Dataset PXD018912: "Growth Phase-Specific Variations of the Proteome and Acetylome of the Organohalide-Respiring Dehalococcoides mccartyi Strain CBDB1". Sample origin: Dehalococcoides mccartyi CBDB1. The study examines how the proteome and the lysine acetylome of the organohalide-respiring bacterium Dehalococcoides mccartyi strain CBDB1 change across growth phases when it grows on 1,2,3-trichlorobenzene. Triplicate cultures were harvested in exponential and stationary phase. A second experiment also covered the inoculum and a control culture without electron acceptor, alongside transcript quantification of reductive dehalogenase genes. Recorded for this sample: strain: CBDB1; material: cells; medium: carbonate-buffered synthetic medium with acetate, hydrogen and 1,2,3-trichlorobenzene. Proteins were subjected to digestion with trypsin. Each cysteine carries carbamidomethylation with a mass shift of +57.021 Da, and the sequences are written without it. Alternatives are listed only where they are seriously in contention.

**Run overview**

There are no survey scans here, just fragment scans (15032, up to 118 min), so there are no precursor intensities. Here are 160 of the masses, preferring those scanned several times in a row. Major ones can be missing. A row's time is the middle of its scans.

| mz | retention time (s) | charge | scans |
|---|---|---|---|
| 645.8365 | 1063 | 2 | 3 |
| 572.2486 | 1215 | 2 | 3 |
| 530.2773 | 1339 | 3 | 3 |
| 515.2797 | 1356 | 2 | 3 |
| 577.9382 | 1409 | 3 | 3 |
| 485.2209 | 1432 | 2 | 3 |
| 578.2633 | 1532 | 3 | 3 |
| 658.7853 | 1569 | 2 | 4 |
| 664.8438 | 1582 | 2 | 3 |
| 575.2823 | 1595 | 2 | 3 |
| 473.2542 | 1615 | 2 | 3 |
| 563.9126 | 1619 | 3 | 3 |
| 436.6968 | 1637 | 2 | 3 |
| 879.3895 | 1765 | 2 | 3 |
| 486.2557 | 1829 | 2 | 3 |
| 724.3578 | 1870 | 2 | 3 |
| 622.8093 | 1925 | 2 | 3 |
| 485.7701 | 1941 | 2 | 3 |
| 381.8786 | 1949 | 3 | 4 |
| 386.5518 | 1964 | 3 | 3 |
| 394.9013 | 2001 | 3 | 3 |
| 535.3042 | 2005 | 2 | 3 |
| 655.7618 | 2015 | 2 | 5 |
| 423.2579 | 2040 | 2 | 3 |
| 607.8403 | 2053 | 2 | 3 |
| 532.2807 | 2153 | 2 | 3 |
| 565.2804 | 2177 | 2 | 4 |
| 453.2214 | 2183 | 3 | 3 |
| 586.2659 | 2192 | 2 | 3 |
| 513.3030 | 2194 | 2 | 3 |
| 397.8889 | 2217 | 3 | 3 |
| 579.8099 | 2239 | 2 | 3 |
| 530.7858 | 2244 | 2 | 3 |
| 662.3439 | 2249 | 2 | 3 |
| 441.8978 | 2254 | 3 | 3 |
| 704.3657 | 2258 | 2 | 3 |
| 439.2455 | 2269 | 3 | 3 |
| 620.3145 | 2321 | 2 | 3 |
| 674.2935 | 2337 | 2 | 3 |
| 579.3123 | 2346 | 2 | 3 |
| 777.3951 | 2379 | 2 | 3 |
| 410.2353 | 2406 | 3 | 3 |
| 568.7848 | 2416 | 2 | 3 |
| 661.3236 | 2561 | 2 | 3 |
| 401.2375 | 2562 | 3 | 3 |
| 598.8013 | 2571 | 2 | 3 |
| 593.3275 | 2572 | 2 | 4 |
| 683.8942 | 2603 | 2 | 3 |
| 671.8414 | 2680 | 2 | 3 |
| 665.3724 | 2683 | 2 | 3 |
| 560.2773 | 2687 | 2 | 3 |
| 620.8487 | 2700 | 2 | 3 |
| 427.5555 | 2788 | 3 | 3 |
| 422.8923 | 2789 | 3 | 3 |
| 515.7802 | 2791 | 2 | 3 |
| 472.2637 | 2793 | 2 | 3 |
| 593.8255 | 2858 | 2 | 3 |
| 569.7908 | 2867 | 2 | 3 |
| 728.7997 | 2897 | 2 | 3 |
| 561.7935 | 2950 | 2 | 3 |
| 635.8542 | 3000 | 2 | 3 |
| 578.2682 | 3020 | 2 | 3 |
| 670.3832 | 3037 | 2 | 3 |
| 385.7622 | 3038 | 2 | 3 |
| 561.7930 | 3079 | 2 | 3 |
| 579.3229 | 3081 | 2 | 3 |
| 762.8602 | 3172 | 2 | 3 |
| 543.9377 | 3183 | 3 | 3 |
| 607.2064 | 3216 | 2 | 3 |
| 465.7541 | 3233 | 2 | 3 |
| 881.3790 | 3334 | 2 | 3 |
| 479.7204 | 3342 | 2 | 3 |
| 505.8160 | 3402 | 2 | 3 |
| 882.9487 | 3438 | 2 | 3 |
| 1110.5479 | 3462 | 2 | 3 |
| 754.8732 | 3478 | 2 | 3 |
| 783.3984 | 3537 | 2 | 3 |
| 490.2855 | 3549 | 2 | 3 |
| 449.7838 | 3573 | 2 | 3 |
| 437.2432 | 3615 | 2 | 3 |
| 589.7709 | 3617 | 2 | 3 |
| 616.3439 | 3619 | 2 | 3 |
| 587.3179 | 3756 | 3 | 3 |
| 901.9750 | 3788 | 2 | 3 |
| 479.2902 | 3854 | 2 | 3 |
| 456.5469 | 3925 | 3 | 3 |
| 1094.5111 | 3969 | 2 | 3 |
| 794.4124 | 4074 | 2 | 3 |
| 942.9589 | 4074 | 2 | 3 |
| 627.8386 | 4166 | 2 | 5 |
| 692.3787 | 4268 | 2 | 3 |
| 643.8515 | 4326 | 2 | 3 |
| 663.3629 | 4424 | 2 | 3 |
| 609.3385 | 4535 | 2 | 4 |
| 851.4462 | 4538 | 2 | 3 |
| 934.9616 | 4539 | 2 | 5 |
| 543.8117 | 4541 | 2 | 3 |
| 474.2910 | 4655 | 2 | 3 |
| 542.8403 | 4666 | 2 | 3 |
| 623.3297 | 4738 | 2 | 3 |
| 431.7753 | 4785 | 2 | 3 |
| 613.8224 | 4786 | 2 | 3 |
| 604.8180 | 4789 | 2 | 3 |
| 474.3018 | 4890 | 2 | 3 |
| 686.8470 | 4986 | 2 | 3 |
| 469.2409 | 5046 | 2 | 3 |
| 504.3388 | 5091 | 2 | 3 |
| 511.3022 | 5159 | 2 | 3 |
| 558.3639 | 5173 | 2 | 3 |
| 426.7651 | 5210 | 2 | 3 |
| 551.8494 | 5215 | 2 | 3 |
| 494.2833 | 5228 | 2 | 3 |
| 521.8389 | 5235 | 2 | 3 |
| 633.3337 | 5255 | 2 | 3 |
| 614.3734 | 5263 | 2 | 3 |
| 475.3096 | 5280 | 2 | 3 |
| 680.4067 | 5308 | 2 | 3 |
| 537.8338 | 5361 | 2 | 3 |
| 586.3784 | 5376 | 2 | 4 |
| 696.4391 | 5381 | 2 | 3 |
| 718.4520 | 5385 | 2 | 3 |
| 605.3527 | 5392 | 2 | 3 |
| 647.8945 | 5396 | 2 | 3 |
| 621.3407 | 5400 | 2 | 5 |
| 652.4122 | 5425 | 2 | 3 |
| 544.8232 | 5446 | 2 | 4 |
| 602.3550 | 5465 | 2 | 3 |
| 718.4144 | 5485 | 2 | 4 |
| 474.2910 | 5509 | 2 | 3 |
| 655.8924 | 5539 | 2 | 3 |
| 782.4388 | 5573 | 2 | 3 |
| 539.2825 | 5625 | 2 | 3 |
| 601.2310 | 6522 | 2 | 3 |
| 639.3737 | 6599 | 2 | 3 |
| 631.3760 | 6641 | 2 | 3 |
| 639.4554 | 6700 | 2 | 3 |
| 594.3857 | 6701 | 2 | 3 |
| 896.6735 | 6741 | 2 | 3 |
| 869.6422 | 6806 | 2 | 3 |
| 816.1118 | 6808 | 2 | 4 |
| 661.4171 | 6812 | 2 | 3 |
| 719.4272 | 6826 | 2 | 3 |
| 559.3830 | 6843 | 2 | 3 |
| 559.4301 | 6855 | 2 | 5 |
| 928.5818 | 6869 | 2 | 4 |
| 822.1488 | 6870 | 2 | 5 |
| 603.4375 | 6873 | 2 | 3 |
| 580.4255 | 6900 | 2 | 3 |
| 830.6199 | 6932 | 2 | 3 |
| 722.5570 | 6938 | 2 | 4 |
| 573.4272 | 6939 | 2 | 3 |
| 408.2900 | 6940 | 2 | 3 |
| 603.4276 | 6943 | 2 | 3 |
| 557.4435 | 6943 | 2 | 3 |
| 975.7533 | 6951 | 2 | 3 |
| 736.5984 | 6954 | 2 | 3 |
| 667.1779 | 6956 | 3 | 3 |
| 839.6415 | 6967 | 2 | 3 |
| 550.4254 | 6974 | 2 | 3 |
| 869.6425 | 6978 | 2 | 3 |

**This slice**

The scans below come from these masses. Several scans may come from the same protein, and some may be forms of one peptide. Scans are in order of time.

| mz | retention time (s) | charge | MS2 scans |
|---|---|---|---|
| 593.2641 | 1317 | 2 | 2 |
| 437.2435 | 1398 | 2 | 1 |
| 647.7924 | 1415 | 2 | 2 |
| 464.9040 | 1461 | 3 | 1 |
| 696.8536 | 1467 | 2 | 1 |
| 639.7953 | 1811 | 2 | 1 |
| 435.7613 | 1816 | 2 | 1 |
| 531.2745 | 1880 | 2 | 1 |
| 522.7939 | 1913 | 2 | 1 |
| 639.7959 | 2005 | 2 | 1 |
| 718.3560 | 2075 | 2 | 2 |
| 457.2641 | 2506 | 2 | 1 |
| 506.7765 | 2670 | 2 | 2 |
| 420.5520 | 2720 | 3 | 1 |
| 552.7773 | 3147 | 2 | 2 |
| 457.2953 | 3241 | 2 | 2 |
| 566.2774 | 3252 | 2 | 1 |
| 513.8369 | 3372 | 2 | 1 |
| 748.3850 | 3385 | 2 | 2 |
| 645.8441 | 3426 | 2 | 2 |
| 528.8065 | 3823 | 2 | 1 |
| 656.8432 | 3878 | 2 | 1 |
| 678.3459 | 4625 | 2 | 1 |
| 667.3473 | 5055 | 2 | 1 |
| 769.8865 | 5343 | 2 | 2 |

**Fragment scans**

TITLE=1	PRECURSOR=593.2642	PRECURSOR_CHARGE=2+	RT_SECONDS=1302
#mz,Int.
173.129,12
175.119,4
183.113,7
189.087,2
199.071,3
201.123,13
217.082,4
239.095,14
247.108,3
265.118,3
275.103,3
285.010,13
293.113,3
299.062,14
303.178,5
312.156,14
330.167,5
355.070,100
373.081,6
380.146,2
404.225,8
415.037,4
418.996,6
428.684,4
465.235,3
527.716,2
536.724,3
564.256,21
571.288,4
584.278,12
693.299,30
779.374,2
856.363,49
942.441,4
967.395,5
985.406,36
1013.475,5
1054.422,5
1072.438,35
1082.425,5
Assignments: a2 173.129; y1 175.119; b2-H2O 183.113; int(SE-CO) 189.087; int(SE-H2O) 199.071; b2 201.123; int(SE) 217.082; int(EY-CO) 265.118; int(EY-H2O) 275.103; int(EY) 293.113; y2 303.178; b3-H2O 312.156; b3 330.167; int(SEY) 380.146; y3 404.225; y6(2+) 428.684; y8-H2O(2+) 527.716; y8(2+) 536.724; y4 564.256; y5 693.299; y6 856.363; y7-H2O 967.395; y7 985.406; y8-H2O 1054.422; y8 1072.438
Top candidate: LSEYECTQR
Confidence in the match: firm, 99%
Protein: DNA-directed RNA polymerase subunit beta (rpoB, Q3ZX01)

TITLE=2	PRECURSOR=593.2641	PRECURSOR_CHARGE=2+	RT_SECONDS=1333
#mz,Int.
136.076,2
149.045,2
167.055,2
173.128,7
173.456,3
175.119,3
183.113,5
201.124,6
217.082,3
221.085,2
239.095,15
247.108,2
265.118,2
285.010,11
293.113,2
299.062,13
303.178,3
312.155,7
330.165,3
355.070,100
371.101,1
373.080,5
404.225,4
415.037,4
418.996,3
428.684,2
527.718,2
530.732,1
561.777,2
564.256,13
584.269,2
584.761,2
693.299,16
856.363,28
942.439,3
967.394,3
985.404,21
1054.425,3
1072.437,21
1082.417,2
The same precursor as scan 1. Shared peaks include that scan's y2, y3, y4, y5, y6, y6(2+), y7 and y8.
Assignments: imm(Y) 136.076; a2 173.128; y1 175.119; b2-H2O 183.113; b2 201.124; int(SE) 217.082; int(EY-CO) 265.118; int(EY) 293.113; y2 303.178; b3-H2O 312.155; b3 330.165; y3 404.225; y6(2+) 428.684; y8-H2O(2+) 527.718; y4 564.256; y5 693.299; y6 856.363; y7-H2O 967.394; y7 985.404; y8-H2O 1054.425; y8 1072.437
Top candidate: LSEYECTQR
Confidence in the match: firm, 99%
Protein: DNA-directed RNA polymerase subunit beta (rpoB, Q3ZX01)

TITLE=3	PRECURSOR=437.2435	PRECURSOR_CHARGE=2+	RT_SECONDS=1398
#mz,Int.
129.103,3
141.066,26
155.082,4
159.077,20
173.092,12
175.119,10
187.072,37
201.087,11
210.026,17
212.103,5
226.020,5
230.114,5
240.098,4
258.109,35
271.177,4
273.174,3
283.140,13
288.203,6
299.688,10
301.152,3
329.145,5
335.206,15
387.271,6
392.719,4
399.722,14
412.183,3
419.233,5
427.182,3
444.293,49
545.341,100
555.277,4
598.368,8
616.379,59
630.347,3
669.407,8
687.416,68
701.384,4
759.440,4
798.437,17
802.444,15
Assignments: int(AT-H2O) 155.082; a2 159.077; int(AT) 173.092; y1 175.119; b2 187.072; a3 230.114; b3-H2O 240.098; b3 258.109; y2-NH3 271.177; y5(2+) 273.174; y2 288.203; y6-H2O(2+) 299.688; a4 301.152; b4 329.145; y7-H2O(2+) 335.206; y3 387.271; y8-H2O(2+) 392.719; b5-H2O 412.183; y4 444.293; y5 545.341; y6-H2O 598.368; y6 616.379; y7-H2O 669.407; y7 687.416; y8 802.444
Top candidate: ADAATGVIR
Confidence in the match: firm, 99%
Protein: DNA-directed RNA polymerase subunit beta (rpoB, Q3ZX01)

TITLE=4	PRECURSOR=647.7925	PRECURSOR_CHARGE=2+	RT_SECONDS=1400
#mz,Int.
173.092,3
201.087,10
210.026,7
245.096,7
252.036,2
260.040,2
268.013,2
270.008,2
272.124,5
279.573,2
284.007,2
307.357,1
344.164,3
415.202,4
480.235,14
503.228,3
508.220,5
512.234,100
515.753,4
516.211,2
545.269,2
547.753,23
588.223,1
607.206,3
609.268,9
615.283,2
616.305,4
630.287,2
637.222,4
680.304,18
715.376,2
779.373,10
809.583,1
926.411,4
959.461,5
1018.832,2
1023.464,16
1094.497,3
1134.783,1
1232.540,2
Assignments: a2 173.092; b2 201.087; int(PM(+15.99)) 245.096; b3 272.124; int(PM(+15.99)V) 344.164; int(APM(+15.99)V) 415.202; y9-CH4SO(2+) 480.235; y9-H2O(2+) 503.228; y4 508.220; y9(2+) 512.234; y10-CH4SO(2+) 515.753; b5 516.211; y5-CH4SO 545.269; y10(2+) 547.753; y5 609.268; b6 615.283; y6-CH4SO 616.305; y6 680.304; y7-CH4SO 715.376; y7 779.373; y8 926.411; y9-CH4SO 959.461; y9 1023.464; y10 1094.497
Top candidate: AEAPM(+15.99)VATGM(+15.99)ER
Confidence in the match: firm, 99%
Protein: DNA-directed RNA polymerase subunit beta (rpoB, Q3ZX01)

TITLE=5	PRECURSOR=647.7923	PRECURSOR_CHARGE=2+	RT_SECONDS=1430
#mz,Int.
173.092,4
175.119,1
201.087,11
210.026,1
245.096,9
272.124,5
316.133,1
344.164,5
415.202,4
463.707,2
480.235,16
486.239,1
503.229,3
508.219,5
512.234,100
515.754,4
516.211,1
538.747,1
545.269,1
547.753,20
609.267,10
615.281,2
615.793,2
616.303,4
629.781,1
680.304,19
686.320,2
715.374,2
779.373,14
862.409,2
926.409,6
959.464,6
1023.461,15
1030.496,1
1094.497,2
The same precursor as scan 4. Shared peaks include that scan's y5, y6, y7, y8, y9, y9(2+), y10 and y10(2+).
Assignments: a2 173.092; y1 175.119; b2 201.087; int(PM(+15.99)) 245.096; b3 272.124; int(APM(+15.99)) 316.133; int(PM(+15.99)V) 344.164; int(APM(+15.99)V) 415.202; y8(2+) 463.707; y9-CH4SO(2+) 480.235; y9-H2O(2+) 503.229; y4 508.219; y9(2+) 512.234; y10-CH4SO(2+) 515.754; b5 516.211; y10-H2O(2+) 538.747; y5-CH4SO 545.269; y10(2+) 547.753; y5 609.267; b6 615.281; prec-CH4SO(2+) 615.793; y6-CH4SO 616.303; y6 680.304; b7 686.320; y7-CH4SO 715.374; y7 779.373; y8-CH4SO 862.409; y8 926.409; y9-CH4SO 959.464; y9 1023.461; y10-CH4SO 1030.496; y10 1094.497
Top candidate: AEAPM(+15.99)VATGM(+15.99)ER
Confidence in the match: firm, 99%
Protein: DNA-directed RNA polymerase subunit beta (rpoB, Q3ZX01)

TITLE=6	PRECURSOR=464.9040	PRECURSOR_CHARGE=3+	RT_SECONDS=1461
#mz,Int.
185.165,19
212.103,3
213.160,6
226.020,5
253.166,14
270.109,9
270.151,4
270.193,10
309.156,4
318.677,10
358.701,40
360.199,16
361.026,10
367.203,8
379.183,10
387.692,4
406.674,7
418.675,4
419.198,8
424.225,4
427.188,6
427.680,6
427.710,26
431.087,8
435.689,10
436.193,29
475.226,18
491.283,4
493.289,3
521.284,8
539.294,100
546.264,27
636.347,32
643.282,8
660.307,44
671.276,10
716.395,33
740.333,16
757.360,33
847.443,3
Assignments: int(PN) 212.103; b2-NH3 253.166; int(PGD) 270.109; b5(2+) 270.151; b2 270.193; int(PPN) 309.156; b6(2+) 318.677; y3 360.199; b7(2+) 367.203; y7(2+) 379.183; y8-NH3(2+) 419.198; b8(2+) 424.225; y8(2+) 427.710; y4 475.226; b5-H2O 521.284; b5 539.294; y5 546.264; b6 636.347; y6-NH3 643.282; y6 660.307; y7-NH3 740.333; y7 757.360; b8 847.443
Top candidate: LRPGDPPNADNAR
Confidence in the match: firm, 99%
Protein: DNA-directed RNA polymerase subunit beta (rpoB, Q3ZX01)

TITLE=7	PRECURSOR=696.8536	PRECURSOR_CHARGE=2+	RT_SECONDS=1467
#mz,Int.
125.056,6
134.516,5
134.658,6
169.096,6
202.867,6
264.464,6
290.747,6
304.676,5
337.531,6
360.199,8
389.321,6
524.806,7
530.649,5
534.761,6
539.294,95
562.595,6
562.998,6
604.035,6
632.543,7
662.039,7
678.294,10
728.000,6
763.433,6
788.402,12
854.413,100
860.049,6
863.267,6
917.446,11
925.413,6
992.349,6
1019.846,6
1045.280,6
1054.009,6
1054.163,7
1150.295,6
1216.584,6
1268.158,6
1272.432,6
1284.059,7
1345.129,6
Assignments: y3 360.199; b5 539.294; y8 854.413
Top candidate: LRPGDPPNADNAR
Confidence in the match: tentative, 55%
Protein: DNA-directed RNA polymerase subunit beta (rpoB, Q3ZX01), if the peptide is right

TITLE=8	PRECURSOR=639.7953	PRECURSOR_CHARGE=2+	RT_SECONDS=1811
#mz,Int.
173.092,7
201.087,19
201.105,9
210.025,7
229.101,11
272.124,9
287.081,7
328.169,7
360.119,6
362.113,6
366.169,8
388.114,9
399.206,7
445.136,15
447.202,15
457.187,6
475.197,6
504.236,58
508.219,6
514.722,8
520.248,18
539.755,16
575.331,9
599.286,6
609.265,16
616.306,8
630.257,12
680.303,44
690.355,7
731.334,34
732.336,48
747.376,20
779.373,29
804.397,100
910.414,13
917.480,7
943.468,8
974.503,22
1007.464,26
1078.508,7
Compared with scan 5, the neutral mass is about 15.99 Da lighter. The peaks in common include that scan's b2, b3, y4, y5, y6 and y7. Moved by the same mass, divided by the ion's charge: scan 5's b6 to 599.286, y8 to 910.414, y9 to 1007.464, y9(2+) to 504.236, y10 to 1078.508.
Assignments: a2 173.092; b2 201.087; int(PM-CO) 201.105; int(PM) 229.101; b3 272.124; int(PMV) 328.169; int(APMV) 399.206; y9(2+) 504.236; y4 508.219; y10(2+) 539.755; b6 599.286; y5 609.265; y6-CH4SO 616.306; y6 680.303; y7 779.373; y8 910.414; y9-CH4SO 943.468; y9 1007.464; y10 1078.508
Top candidate: AEAPMVATGM(+15.99)ER
Confidence in the match: firm, 99%
Protein: DNA-directed RNA polymerase subunit beta (rpoB, Q3ZX01)

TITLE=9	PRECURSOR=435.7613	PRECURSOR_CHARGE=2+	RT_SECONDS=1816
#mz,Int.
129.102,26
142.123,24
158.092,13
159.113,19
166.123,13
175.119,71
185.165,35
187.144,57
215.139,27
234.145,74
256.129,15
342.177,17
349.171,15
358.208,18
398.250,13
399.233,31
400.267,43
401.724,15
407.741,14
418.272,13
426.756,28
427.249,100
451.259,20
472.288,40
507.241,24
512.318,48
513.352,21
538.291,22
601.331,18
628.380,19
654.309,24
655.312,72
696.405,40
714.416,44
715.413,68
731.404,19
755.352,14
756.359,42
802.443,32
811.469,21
Assignments: y1-NH3 158.092; y1 175.119; y3-NH3 342.177; b3 399.233; prec-H2O(2+) 426.756; prec-NH3(2+) 427.249; y4 472.288; b4 512.318; y5 601.331; b6 696.405; y6 714.416
Top candidate: RLELPSR
Confidence in the match: good, 95%
Protein: DNA-directed RNA polymerase subunit beta (rpoB, Q3ZX01)

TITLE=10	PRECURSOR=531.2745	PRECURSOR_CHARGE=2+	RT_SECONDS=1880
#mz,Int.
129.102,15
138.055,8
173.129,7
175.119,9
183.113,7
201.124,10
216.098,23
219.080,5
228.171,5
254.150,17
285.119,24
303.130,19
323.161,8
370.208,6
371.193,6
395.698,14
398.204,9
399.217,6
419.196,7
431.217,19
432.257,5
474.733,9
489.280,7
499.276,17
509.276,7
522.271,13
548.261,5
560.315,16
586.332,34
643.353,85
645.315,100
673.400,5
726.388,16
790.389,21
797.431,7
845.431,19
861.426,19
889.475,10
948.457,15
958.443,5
Assignments: a2 173.129; y1 175.119; b2-H2O 183.113; b2 201.124; int(AM(+15.99)) 219.080; b3-H2O 254.150; y8(2+) 395.698; y9-CH4SO(2+) 399.217; b4 419.196; y9(2+) 431.217; y4 432.257; y10(2+) 474.733; y5 489.280; prec-CH4SO(2+) 499.276; b6-CH4SO 509.276; prec-H2O(2+) 522.271; y6 586.332; y7 643.353; y8-CH4SO 726.388; y8 790.389; y9-CH4SO 797.431; y9 861.426; y10 948.457
Top candidate: LSAM(+15.99)GPGGLSR
Confidence in the match: firm, 99%
Protein: DNA-directed RNA polymerase subunit beta (rpoB, Q3ZX01)

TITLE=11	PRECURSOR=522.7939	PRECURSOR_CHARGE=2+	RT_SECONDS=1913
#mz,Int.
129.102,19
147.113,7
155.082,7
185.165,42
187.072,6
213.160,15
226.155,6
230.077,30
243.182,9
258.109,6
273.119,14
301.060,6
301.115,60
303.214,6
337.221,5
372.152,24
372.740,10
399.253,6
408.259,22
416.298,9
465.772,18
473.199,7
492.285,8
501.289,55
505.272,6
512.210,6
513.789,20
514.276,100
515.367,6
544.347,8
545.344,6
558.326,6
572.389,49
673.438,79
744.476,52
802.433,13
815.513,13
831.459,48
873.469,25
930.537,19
Assignments: y1-H2O 129.102; y1 147.113; int(VI-CO) 185.165; int(DA) 187.072; int(VI) 213.160; b2 230.077; int(DAA) 258.109; a3 273.119; b3 301.115; y2 303.214; y6(2+) 337.221; b4 372.152; y7(2+) 372.740; y8-H2O(2+) 399.253; y8(2+) 408.259; y3 416.298; y9(2+) 465.772; b5 473.199; b6-H2O 512.210; prec-H2O(2+) 513.789; prec-NH3(2+) 514.276; y4 515.367; y5 572.389; y6 673.438; y7 744.476; y8 815.513; y9 930.537
Top candidate: (+43.01)-ADAATGVIRK
Confidence in the match: good, 90%
Protein: DNA-directed RNA polymerase subunit beta (rpoB, Q3ZX01)

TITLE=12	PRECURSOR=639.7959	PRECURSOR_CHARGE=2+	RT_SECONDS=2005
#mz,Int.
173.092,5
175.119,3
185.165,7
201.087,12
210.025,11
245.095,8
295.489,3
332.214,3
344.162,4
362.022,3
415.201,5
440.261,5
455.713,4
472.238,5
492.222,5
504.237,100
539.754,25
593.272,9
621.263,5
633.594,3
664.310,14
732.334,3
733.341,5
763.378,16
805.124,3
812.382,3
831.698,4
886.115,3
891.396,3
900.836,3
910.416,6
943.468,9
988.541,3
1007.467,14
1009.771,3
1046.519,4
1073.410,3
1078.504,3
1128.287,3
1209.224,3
The same precursor as scan 8, but 3 min later. A modification may sit on another residue here, which would move the fragments between the two sites. Shared peaks include that scan's b2, y8, y9, y9(2+), y10 and y10(2+).
Assignments: a2 173.092; y1 175.119; b2 201.087; int(PM(+15.99)) 245.095; int(PM(+15.99)V) 344.162; int(APM(+15.99)V) 415.201; y8(2+) 455.713; y9-CH4SO(2+) 472.238; y4 492.222; y9(2+) 504.237; y10(2+) 539.754; y5 593.272; y6 664.310; y7 763.378; y8 910.416; y9-CH4SO 943.468; y9 1007.467; y10 1078.504
Top candidate: AEAPM(+15.99)VATGMER
Confidence in the match: firm, 99%
Protein: DNA-directed RNA polymerase subunit beta (rpoB, Q3ZX01)

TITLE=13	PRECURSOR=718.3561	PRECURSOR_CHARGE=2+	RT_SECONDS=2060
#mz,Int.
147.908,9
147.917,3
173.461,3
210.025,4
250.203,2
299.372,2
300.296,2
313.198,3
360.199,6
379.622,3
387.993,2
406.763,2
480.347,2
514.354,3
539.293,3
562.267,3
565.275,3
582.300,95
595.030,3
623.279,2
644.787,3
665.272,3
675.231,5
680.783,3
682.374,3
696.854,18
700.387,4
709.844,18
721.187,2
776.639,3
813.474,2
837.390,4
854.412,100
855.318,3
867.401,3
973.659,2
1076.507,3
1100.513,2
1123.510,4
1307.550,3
Assignments: b2 313.198; y3 360.199; b5-NH3 565.275; b5 582.300; prec-NH3(2+) 709.844; y8-NH3 837.390; y8 854.412; b10 1076.507; y11 1123.510
Top candidate: (+43.01)-LRPGDPPNADNAR
Confidence in the match: speculative, 35%
Protein: DNA-directed RNA polymerase subunit beta (rpoB, Q3ZX01), if the peptide is right

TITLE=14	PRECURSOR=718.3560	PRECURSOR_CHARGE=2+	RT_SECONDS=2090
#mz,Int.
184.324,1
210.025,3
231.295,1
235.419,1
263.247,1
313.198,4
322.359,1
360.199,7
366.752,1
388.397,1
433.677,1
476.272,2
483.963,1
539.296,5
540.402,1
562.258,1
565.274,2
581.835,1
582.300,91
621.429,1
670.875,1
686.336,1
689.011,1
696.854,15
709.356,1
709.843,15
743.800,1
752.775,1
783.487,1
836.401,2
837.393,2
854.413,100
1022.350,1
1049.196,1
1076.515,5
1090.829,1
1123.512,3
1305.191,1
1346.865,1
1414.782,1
Assignments: b2 313.198; y3 360.199; y11(2+) 562.258; b5-NH3 565.274; b5 582.300; prec-H2O(2+) 709.356; prec-NH3(2+) 709.843; y8-H2O 836.401; y8-NH3 837.393; y8 854.413; b10 1076.515; y11 1123.512
Top candidate: (+43.01)-LRPGDPPNADNAR
Confidence in the match: speculative, 35%
Protein: DNA-directed RNA polymerase subunit beta (rpoB, Q3ZX01), if the peptide is right

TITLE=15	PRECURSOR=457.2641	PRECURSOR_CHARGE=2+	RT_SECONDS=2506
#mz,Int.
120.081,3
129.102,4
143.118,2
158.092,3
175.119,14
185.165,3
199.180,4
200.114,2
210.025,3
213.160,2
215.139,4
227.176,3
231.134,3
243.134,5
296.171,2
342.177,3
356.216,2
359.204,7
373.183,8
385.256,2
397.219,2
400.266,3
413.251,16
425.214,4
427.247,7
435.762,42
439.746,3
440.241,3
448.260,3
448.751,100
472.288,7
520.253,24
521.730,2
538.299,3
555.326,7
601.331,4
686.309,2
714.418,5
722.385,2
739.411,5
Compared with scan 9, the neutral mass is about 43.01 Da heavier. Shared peaks include that scan's y1, y4, y5 and y6. Shifted by that mass: that scan's b4 to 555.326, b6 to 739.411.
Assignments: y1-NH3 158.092; y1 175.119; b1 200.114; int(LE-CO) 215.139; int(LE) 243.134; b2-NH3 296.171; y3-NH3 342.177; int(LEL) 356.216; y3 359.204; b3-NH3 425.214; prec-H2O(2+) 448.260; prec-NH3(2+) 448.751; y4 472.288; b4-NH3 538.299; b4 555.326; y5 601.331; y6 714.418; b6-NH3 722.385; b6 739.411
Top candidate: (+43.01)-RLELPSR
Confidence in the match: good, 85%
Protein: DNA-directed RNA polymerase subunit beta (rpoB, Q3ZX01)

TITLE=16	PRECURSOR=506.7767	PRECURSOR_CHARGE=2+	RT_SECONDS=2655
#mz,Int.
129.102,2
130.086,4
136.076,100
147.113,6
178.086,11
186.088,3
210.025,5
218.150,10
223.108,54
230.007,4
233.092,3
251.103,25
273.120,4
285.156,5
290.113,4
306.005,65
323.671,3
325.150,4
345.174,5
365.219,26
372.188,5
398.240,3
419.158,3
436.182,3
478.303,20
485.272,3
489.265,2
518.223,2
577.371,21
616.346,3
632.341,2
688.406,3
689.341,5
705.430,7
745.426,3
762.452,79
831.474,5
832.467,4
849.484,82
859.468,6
Assignments: y1-H2O 129.102; y1-NH3 130.086; imm(Y) 136.076; y1 147.113; int(GQ) 186.088; y2 218.150; a2 223.108; b2-H2O 233.092; b2 251.103; int(SGQ) 273.120; int(GQV) 285.156; b3-H2O 290.113; y3 365.219; int(SGQV) 372.188; int(GQVI) 398.240; b4-NH3 419.158; b4 436.182; y4 478.303; b5-NH3 518.223; y5 577.371; y6-NH3 688.406; y6 705.430; y7-NH3 745.426; y7 762.452; y8-H2O 831.474; y8 849.484
Top candidate: YSGQVIFAK
Confidence in the match: firm, 99%
Protein: DNA-directed RNA polymerase subunit beta (rpoB, Q3ZX01)

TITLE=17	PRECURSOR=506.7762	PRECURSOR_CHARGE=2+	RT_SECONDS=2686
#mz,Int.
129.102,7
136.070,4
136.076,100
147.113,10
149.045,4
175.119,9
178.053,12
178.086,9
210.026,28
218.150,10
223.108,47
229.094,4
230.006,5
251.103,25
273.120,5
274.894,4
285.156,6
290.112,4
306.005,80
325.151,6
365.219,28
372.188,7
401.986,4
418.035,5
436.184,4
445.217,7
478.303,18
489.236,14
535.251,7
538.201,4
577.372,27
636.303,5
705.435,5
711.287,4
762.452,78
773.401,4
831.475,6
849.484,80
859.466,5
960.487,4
Same precursor as scan 16. Recurring here: scan 16's y1, y2, y3, y4, y5, y6, y7 and y8.
Assignments: y1-H2O 129.102; imm(Y) 136.076; y1 147.113; y2 218.150; a2 223.108; b2 251.103; int(SGQ) 273.120; int(GQV) 285.156; b3-H2O 290.112; y3 365.219; int(SGQV) 372.188; b4 436.184; y4 478.303; b5 535.251; y5 577.372; y6 705.435; y7 762.452; y8-H2O 831.475; y8 849.484
Top candidate: YSGQVIFAK
Confidence in the match: firm, 99%
Protein: DNA-directed RNA polymerase subunit beta (rpoB, Q3ZX01)

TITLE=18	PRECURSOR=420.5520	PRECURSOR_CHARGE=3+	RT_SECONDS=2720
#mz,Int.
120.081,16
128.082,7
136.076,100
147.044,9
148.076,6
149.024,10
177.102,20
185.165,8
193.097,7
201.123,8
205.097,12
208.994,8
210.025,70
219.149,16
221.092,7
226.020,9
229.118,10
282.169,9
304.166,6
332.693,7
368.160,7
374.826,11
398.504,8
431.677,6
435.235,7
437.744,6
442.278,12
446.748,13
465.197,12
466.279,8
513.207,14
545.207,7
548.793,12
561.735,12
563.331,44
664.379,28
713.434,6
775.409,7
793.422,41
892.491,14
Assignments: imm(F) 120.081; imm(Y) 136.076; int(GF-CO) 177.102; a2 193.097; int(VE-CO) 201.123; int(GF) 205.097; b2 221.092; int(VE) 229.118; y4(2+) 282.169; int(GFV) 304.166; y5(2+) 332.693; b3 368.160; y7-H2O(2+) 437.744; y7(2+) 446.748; y3 466.279; y9(2+) 548.793; y4 563.331; y5 664.379; y6-H2O 775.409; y6 793.422; y7 892.491
Top candidate: YGFVETPYRK
Confidence in the match: firm, 99%
Protein: DNA-directed RNA polymerase subunit beta (rpoB, Q3ZX01)

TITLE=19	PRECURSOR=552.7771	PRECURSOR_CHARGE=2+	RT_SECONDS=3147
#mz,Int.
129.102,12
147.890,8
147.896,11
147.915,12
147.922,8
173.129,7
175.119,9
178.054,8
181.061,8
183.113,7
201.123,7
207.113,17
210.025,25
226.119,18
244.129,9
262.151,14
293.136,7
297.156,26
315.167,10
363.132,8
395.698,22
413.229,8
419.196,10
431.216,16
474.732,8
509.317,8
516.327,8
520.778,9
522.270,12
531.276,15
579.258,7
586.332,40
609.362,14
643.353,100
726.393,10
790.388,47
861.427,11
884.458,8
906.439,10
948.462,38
Compared with scan 10, this peptide measures about 43.01 Da heavier. The peaks in common include that scan's y6, y7, y8, y8(2+), y9, y9(2+), y10 and y10(2+). Moved by the same mass: that scan's b2 to 244.129.
Assignments: a1 129.102; int(LS-CO) 173.129; y1 175.119; int(LS-H2O) 183.113; int(LS) 201.123; b2-H2O 226.119; b2 244.129; y2 262.151; b3-H2O 297.156; b3 315.167; int(SAM(+15.99)G) 363.132; y8(2+) 395.698; y9(2+) 431.216; y10(2+) 474.732; prec-CH4SO(2+) 520.778; y6 586.332; y7 643.353; y8-CH4SO 726.393; y8 790.388; y9 861.427; y10-CH4SO 884.458; y10 948.462
Top candidate: (+43.01)-LSAM(+15.99)GPGGLSR
Confidence in the match: fair, 80%
Protein: DNA-directed RNA polymerase subunit beta (rpoB, Q3ZX01), if the peptide is right

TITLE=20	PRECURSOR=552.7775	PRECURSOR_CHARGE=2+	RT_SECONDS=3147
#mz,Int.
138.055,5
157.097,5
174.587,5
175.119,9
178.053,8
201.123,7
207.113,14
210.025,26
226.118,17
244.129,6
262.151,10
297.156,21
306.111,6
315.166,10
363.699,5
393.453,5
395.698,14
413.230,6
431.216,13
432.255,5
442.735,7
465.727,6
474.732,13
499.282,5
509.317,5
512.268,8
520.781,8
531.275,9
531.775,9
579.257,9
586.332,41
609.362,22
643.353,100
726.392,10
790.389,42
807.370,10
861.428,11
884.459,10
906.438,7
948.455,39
Relative to scan 10, this peptide measures about 43.01 Da heavier. Recurring here: scan 10's y6, y7, y8, y8(2+), y9, y9(2+), y10 and y10(2+). Moved by the same mass: that scan's b2 to 244.129.
Assignments: b1 157.097; y1 175.119; int(LS) 201.123; b2-H2O 226.118; b2 244.129; y2 262.151; b3-H2O 297.156; int(SAM(+15.99)) 306.111; b3 315.166; y8-CH4SO(2+) 363.699; y8(2+) 395.698; y9(2+) 431.216; y4 432.255; y10-CH4SO(2+) 442.735; y10-H2O(2+) 465.727; y10(2+) 474.732; prec-CH4SO(2+) 520.781; y6 586.332; y7 643.353; y8-CH4SO 726.392; y8 790.389; y9 861.428; y10-CH4SO 884.459; y10 948.455
Top candidate: (+43.01)-LSAM(+15.99)GPGGLSR
Confidence in the match: fair, 80%
Protein: DNA-directed RNA polymerase subunit beta (rpoB, Q3ZX01), if the peptide is right

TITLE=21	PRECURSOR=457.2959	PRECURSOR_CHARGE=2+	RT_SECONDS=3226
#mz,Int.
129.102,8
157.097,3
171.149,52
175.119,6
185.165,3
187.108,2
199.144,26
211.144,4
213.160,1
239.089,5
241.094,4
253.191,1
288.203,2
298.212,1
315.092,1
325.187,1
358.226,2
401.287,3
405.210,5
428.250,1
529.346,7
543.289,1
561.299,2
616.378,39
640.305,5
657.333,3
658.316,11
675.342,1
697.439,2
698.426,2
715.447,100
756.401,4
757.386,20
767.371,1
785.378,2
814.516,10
Assignments: a2 171.149; y1 175.119; int(VS) 187.108; b2 199.144; y2 288.203; b3 298.212; y6(2+) 358.226; y3 401.287; int(VSQL) 428.250; y4 529.346; y5 616.378; y6-H2O 697.439; y6-NH3 698.426; y6 715.447; y7 814.516
Top candidate: VVVSQLLR
Confidence in the match: firm, 99%
Protein: DNA-directed RNA polymerase subunit beta (rpoB, Q3ZX01)

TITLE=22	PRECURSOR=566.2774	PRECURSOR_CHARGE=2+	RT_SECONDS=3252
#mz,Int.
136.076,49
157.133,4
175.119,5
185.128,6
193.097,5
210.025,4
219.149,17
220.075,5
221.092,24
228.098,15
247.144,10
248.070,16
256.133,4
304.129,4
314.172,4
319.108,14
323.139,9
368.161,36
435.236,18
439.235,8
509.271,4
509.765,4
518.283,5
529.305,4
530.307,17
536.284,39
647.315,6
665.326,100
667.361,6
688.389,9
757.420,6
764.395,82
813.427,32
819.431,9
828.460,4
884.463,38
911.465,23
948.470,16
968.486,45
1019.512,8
Compared with scan 18, the neutral mass is about 128.09 Da lighter. Recurring here: scan 18's b2 and b3. Shifted by that mass: that scan's y4 to 435.236 (y3 here), y5 to 536.284 (y4 here), y6 to 665.326 (y5 here), y7 to 764.395 (y6 here).
Assignments: imm(Y) 136.076; y1 175.119; a2 193.097; int(FV-CO) 219.149; b2 221.092; int(FV) 247.144; b3 368.161; y3 435.236; y4 536.284; y5-H2O 647.315; y5 665.326; y6 764.395; y7 911.465; y8 968.486
Top candidate: YGFVETPYR
Confidence in the match: firm, 99%
Protein: DNA-directed RNA polymerase subunit beta (rpoB, Q3ZX01)

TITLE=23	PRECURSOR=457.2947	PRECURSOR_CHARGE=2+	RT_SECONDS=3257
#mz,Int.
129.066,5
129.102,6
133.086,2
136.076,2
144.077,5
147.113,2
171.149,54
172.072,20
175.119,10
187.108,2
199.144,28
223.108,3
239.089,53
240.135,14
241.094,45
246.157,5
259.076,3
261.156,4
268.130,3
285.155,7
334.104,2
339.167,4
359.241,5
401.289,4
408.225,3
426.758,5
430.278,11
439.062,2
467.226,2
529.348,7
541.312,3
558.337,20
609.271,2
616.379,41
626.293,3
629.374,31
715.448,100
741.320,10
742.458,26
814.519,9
The same precursor as scan 21. The peaks in common include scan 21's b2, y1, y3, y4, y5, y6 and y7.
Assignments: a2 171.149; y1 175.119; int(VS) 187.108; b2 199.144; y3 401.289; y4 529.348; y5 616.379; y6 715.448; y7 814.519
Top candidate: VVVSQLLR
Confidence in the match: firm, 99%
Protein: DNA-directed RNA polymerase subunit beta (rpoB, Q3ZX01)

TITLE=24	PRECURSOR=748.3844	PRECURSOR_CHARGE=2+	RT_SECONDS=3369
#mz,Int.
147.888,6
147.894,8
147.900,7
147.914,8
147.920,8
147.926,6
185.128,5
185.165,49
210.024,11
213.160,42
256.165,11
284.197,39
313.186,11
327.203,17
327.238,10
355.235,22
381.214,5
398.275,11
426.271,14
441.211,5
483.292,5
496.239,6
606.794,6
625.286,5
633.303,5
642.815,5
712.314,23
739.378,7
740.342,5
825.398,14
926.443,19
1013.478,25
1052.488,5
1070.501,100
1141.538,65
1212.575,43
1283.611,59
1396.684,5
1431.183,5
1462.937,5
Assignments: int(LA) 185.128; a2 185.165; b2 213.160; int(LAA) 256.165; b3 284.197; int(LAAA) 327.203; a4 327.238; b4 355.235; y3 381.214; a5 398.275; b5 426.271; b6 483.292; y4 496.239; y12(2+) 606.794; y5 625.286; y13-H2O(2+) 633.303; y6 712.314; prec-H2O(2+) 739.378; y7 825.398; y8 926.443; y9 1013.478; y10-H2O 1052.488; y10 1070.501; y11 1141.538; y12 1212.575; y13 1283.611; y14 1396.684
Top candidate: VLAAAGSTISEDSFK
Confidence in the match: firm, 99%
Protein: DNA-directed RNA polymerase subunit beta (rpoB, Q3ZX01)

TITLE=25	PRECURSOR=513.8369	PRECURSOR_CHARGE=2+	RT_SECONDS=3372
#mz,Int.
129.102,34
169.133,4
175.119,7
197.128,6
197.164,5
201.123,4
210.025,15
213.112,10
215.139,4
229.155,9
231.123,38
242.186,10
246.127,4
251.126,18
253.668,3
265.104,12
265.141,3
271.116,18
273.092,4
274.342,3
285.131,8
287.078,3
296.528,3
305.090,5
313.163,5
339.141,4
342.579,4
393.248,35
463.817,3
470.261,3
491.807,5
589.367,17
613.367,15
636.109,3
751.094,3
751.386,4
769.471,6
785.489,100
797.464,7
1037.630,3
Assignments: y1 175.119; b2 242.186; y7(2+) 393.248; y5 589.367; y7 785.489
Top candidate: KIPVSTLLR
Confidence in the match: speculative, 35%
Protein: DNA-directed RNA polymerase subunit beta (rpoB, Q3ZX01), if the peptide is right

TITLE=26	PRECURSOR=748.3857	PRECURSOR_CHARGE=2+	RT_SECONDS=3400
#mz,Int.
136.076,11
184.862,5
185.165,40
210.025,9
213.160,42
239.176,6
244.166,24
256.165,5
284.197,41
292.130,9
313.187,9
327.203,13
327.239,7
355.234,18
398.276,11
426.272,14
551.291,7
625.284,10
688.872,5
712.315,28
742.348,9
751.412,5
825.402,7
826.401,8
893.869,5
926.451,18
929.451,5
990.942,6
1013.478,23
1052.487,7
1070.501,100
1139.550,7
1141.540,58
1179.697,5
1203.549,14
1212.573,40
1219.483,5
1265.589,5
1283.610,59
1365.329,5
Same precursor as scan 24. Shared peaks include that scan's y6, y7, y8, y9, y10, y11, y12 and y13.
Assignments: a2 185.165; b2 213.160; int(LAA) 256.165; b3 284.197; int(LAAA) 327.203; a4 327.239; b4 355.234; a5 398.276; b5 426.272; y5 625.284; y6 712.315; y7 825.402; y8 926.451; y9 1013.478; y10-H2O 1052.487; y10 1070.501; y11 1141.540; y12 1212.573; y13 1283.610
Top candidate: VLAAAGSTISEDSFK
Confidence in the match: firm, 99%
Protein: DNA-directed RNA polymerase subunit beta (rpoB, Q3ZX01)

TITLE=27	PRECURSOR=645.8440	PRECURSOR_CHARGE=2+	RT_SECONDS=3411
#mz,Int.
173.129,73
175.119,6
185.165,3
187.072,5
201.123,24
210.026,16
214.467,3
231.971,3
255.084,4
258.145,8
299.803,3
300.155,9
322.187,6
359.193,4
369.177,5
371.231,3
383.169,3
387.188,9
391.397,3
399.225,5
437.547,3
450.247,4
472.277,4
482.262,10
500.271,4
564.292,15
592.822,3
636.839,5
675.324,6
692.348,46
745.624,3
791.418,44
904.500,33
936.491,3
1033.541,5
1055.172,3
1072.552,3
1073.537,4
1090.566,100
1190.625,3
Assignments: a2 173.129; y1 175.119; int(GE) 187.072; b2 201.123; b3 258.145; int(GEL) 300.155; y2 322.187; a4 359.193; b4-H2O 369.177; b4 387.188; int(VGEL) 399.225; y3 450.247; a5 472.277; b5-H2O 482.262; b5 500.271; y4 564.292; prec-H2O(2+) 636.839; y5-NH3 675.324; y5 692.348; y6 791.418; y7 904.500; y8 1033.541; y9-H2O 1072.552; y9-NH3 1073.537; y9 1090.566
Top candidate: TVGELVQNQFR
Confidence in the match: firm, 99%
Protein: DNA-directed RNA polymerase subunit beta (rpoB, Q3ZX01)

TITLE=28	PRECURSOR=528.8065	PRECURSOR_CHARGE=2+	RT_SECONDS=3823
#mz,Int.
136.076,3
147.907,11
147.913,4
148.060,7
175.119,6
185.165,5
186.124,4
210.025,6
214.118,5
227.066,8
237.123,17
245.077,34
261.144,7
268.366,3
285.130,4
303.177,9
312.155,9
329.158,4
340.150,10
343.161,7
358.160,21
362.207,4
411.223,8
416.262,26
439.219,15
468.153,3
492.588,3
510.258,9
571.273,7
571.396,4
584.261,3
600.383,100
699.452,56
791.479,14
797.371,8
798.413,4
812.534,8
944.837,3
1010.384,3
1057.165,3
Assignments: y1 175.119; b2-H2O 227.066; b2 245.077; y2 303.177; b3-H2O 340.150; b3 358.160; y3 416.262; b4-H2O 439.219; b5-H2O 510.258; y5 600.383; y6 699.452; y7 812.534
Top candidate: EDIVAIIQR
Confidence in the match: firm, 99%
Protein: DNA-directed RNA polymerase subunit beta (rpoB, Q3ZX01)

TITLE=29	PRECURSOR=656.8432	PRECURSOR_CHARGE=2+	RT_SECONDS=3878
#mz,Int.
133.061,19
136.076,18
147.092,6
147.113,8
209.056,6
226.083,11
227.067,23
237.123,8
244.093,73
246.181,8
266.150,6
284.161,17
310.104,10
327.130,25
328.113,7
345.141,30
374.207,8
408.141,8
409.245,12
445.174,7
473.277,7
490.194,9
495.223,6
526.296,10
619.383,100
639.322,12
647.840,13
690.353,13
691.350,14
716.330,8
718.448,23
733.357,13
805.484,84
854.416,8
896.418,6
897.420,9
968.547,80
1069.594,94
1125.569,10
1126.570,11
Assignments: imm(Y) 136.076; y1 147.113; b2-H2O 226.083; b2-NH3 227.067; b2 244.093; y2 246.181; int(SVP-H2O) 266.150; int(SVP) 284.161; b3-H2O 327.130; b3-NH3 328.113; b3 345.141; int(PLY) 374.207; y3 409.245; int(VPLY) 473.277; b4-H2O 490.194; y9-H2O(2+) 526.296; y5 619.383; prec-H2O(2+) 647.840; y6 718.448; y7 805.484; y8 968.547; y9 1069.594
Top candidate: DQTYSVPLYVK
Confidence in the match: firm, 99%
Protein: DNA-directed RNA polymerase subunit beta (rpoB, Q3ZX01)

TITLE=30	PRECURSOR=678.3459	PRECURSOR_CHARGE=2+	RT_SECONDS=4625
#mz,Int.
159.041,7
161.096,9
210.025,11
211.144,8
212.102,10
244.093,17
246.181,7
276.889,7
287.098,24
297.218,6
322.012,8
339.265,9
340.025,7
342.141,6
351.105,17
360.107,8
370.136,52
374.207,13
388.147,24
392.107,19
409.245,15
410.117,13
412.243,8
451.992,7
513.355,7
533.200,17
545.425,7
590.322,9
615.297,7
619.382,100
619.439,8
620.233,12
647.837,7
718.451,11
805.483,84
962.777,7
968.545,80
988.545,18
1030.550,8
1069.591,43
Against scan 29, this peptide measures about 43.01 Da heavier. Recurring here: scan 29's y2, y3, y5, y6, y7, y8 and y9. Shifted by that mass: scan 29's b2 to 287.098, b3 to 388.147.
Assignments: b1 159.041; int(PL) 211.144; y2 246.181; b2 287.098; b3-H2O 370.136; int(PLY) 374.207; b3 388.147; y3 409.245; b4-H2O 533.200; y10-H2O(2+) 590.322; y5 619.382; b5-H2O 620.233; y6 718.451; y7 805.483; y8 968.545; y9 1069.591
Top candidate: (+43.01)-DQTYSVPLYVK
Confidence in the match: good, 90%
Protein: DNA-directed RNA polymerase subunit beta (rpoB, Q3ZX01)

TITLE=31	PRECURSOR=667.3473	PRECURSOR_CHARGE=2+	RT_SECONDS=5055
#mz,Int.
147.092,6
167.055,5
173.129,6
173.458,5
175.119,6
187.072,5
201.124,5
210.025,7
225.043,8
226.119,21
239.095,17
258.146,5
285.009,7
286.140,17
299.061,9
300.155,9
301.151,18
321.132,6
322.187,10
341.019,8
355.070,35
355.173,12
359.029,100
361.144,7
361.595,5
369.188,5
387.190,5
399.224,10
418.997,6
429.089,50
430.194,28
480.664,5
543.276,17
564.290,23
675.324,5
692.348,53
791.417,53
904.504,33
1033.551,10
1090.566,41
Relative to scan 27, the neutral mass is about 43.01 Da heavier. The peaks in common include scan 27's y1, y2, y4, y5, y6, y7, y8 and y9. Shifted by that mass: scan 27's b3 to 301.151, b4 to 430.194, b5 to 543.276.
Assignments: y1 175.119; int(GE) 187.072; b2-H2O 226.119; int(VGE) 286.140; int(GEL) 300.155; b3 301.151; y2 322.187; int(VGEL) 399.224; b4 430.194; b5 543.276; y4 564.290; y5-NH3 675.324; y5 692.348; y6 791.417; y7 904.504; y8 1033.551; y9 1090.566
Top candidate: (+43.01)-TVGELVQNQFR
Confidence in the match: good, 90%
Protein: DNA-directed RNA polymerase subunit beta (rpoB, Q3ZX01)

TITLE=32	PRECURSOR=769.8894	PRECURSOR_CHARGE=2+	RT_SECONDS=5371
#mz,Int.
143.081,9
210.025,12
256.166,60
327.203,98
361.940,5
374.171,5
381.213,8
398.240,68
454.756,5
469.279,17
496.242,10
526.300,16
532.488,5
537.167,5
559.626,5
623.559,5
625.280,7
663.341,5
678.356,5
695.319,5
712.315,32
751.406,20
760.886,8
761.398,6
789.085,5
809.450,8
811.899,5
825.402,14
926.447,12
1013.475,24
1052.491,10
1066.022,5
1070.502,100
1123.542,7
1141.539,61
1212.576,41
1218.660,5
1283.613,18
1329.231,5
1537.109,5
Against scan 26, this peptide measures about 43.01 Da heavier. The peaks in common include that scan's y6, y7, y8, y9, y10, y11, y12 and y13. Moved by the same mass: scan 26's b2 to 256.166, b3 to 327.203, b4 to 398.240, b5 to 469.279.
Assignments: b1 143.081; b2 256.166; b3 327.203; y3 381.213; b4 398.240; b5 469.279; y4 496.242; b6 526.300; y5 625.280; y6 712.315; prec-H2O(2+) 760.886; b9-H2O 809.450; y7 825.402; y8 926.447; y9 1013.475; y10-H2O 1052.491; y10 1070.502; y11 1141.539; y12 1212.576; y13 1283.613
Top candidate: (+43.01)-VLAAAGSTISEDSFK
Confidence in the match: good, 90%
Protein: DNA-directed RNA polymerase subunit beta (rpoB, Q3ZX01)

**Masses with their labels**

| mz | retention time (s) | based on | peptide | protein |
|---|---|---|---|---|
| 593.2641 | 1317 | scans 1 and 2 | LSEYECTQR | rpoB |
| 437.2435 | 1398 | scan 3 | ADAATGVIR | rpoB |
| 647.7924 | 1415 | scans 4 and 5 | AEAPM(+15.99)VATGM(+15.99)ER | rpoB |
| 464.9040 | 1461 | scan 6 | LRPGDPPNADNAR | rpoB |
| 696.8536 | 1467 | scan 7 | LRPGDPPNADNAR (uncertain) | rpoB, if the peptide is right |
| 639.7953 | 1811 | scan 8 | AEAPMVATGM(+15.99)ER | rpoB |
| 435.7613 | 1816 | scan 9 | RLELPSR | rpoB |
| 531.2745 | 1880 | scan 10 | LSAM(+15.99)GPGGLSR | rpoB |
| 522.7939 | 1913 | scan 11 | (+43.01)-ADAATGVIRK | rpoB |
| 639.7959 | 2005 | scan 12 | AEAPM(+15.99)VATGMER | rpoB |
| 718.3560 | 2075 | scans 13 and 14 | (+43.01)-LRPGDPPNADNAR (only a guess) | rpoB, if the peptide is right |
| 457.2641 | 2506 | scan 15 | (+43.01)-RLELPSR | rpoB |
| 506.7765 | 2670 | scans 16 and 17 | YSGQVIFAK | rpoB |
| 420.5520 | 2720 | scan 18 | YGFVETPYRK | rpoB |
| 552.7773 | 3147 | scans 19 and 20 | (+43.01)-LSAM(+15.99)GPGGLSR (uncertain) | rpoB, if the peptide is right |
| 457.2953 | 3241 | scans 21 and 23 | VVVSQLLR | rpoB |
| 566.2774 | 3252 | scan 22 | YGFVETPYR | rpoB |
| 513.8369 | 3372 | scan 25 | KIPVSTLLR (only a guess) | rpoB, if the peptide is right |
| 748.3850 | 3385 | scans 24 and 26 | VLAAAGSTISEDSFK | rpoB |
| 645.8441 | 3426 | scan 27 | TVGELVQNQFR | rpoB |
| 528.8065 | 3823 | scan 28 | EDIVAIIQR | rpoB |
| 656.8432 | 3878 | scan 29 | DQTYSVPLYVK | rpoB |
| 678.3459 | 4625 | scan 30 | (+43.01)-DQTYSVPLYVK | rpoB |
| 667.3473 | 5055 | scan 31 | (+43.01)-TVGELVQNQFR | rpoB |
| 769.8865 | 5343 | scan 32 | (+43.01)-VLAAAGSTISEDSFK | rpoB |

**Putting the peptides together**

- Scans 1, 2, 3, 4, 5, 6, 8, 9, 10, 11, 12, 15, 16, 17, 18, 21, 22, 23, 24, 26, 27, 28, 29, 30, 31 and 32: 15 peptides of DNA-directed RNA polymerase subunit beta (rpoB, Q3ZX01). These scans cover residues 8-17, 79-98, 137-144, 252-264, 290-296, 307-315, 339-349, 414-424, 468-477, 504-518, 630-641 and 646-654 of its 1273 residues. Scans 7, 13, 14, 19, 20 and 25 may belong here too.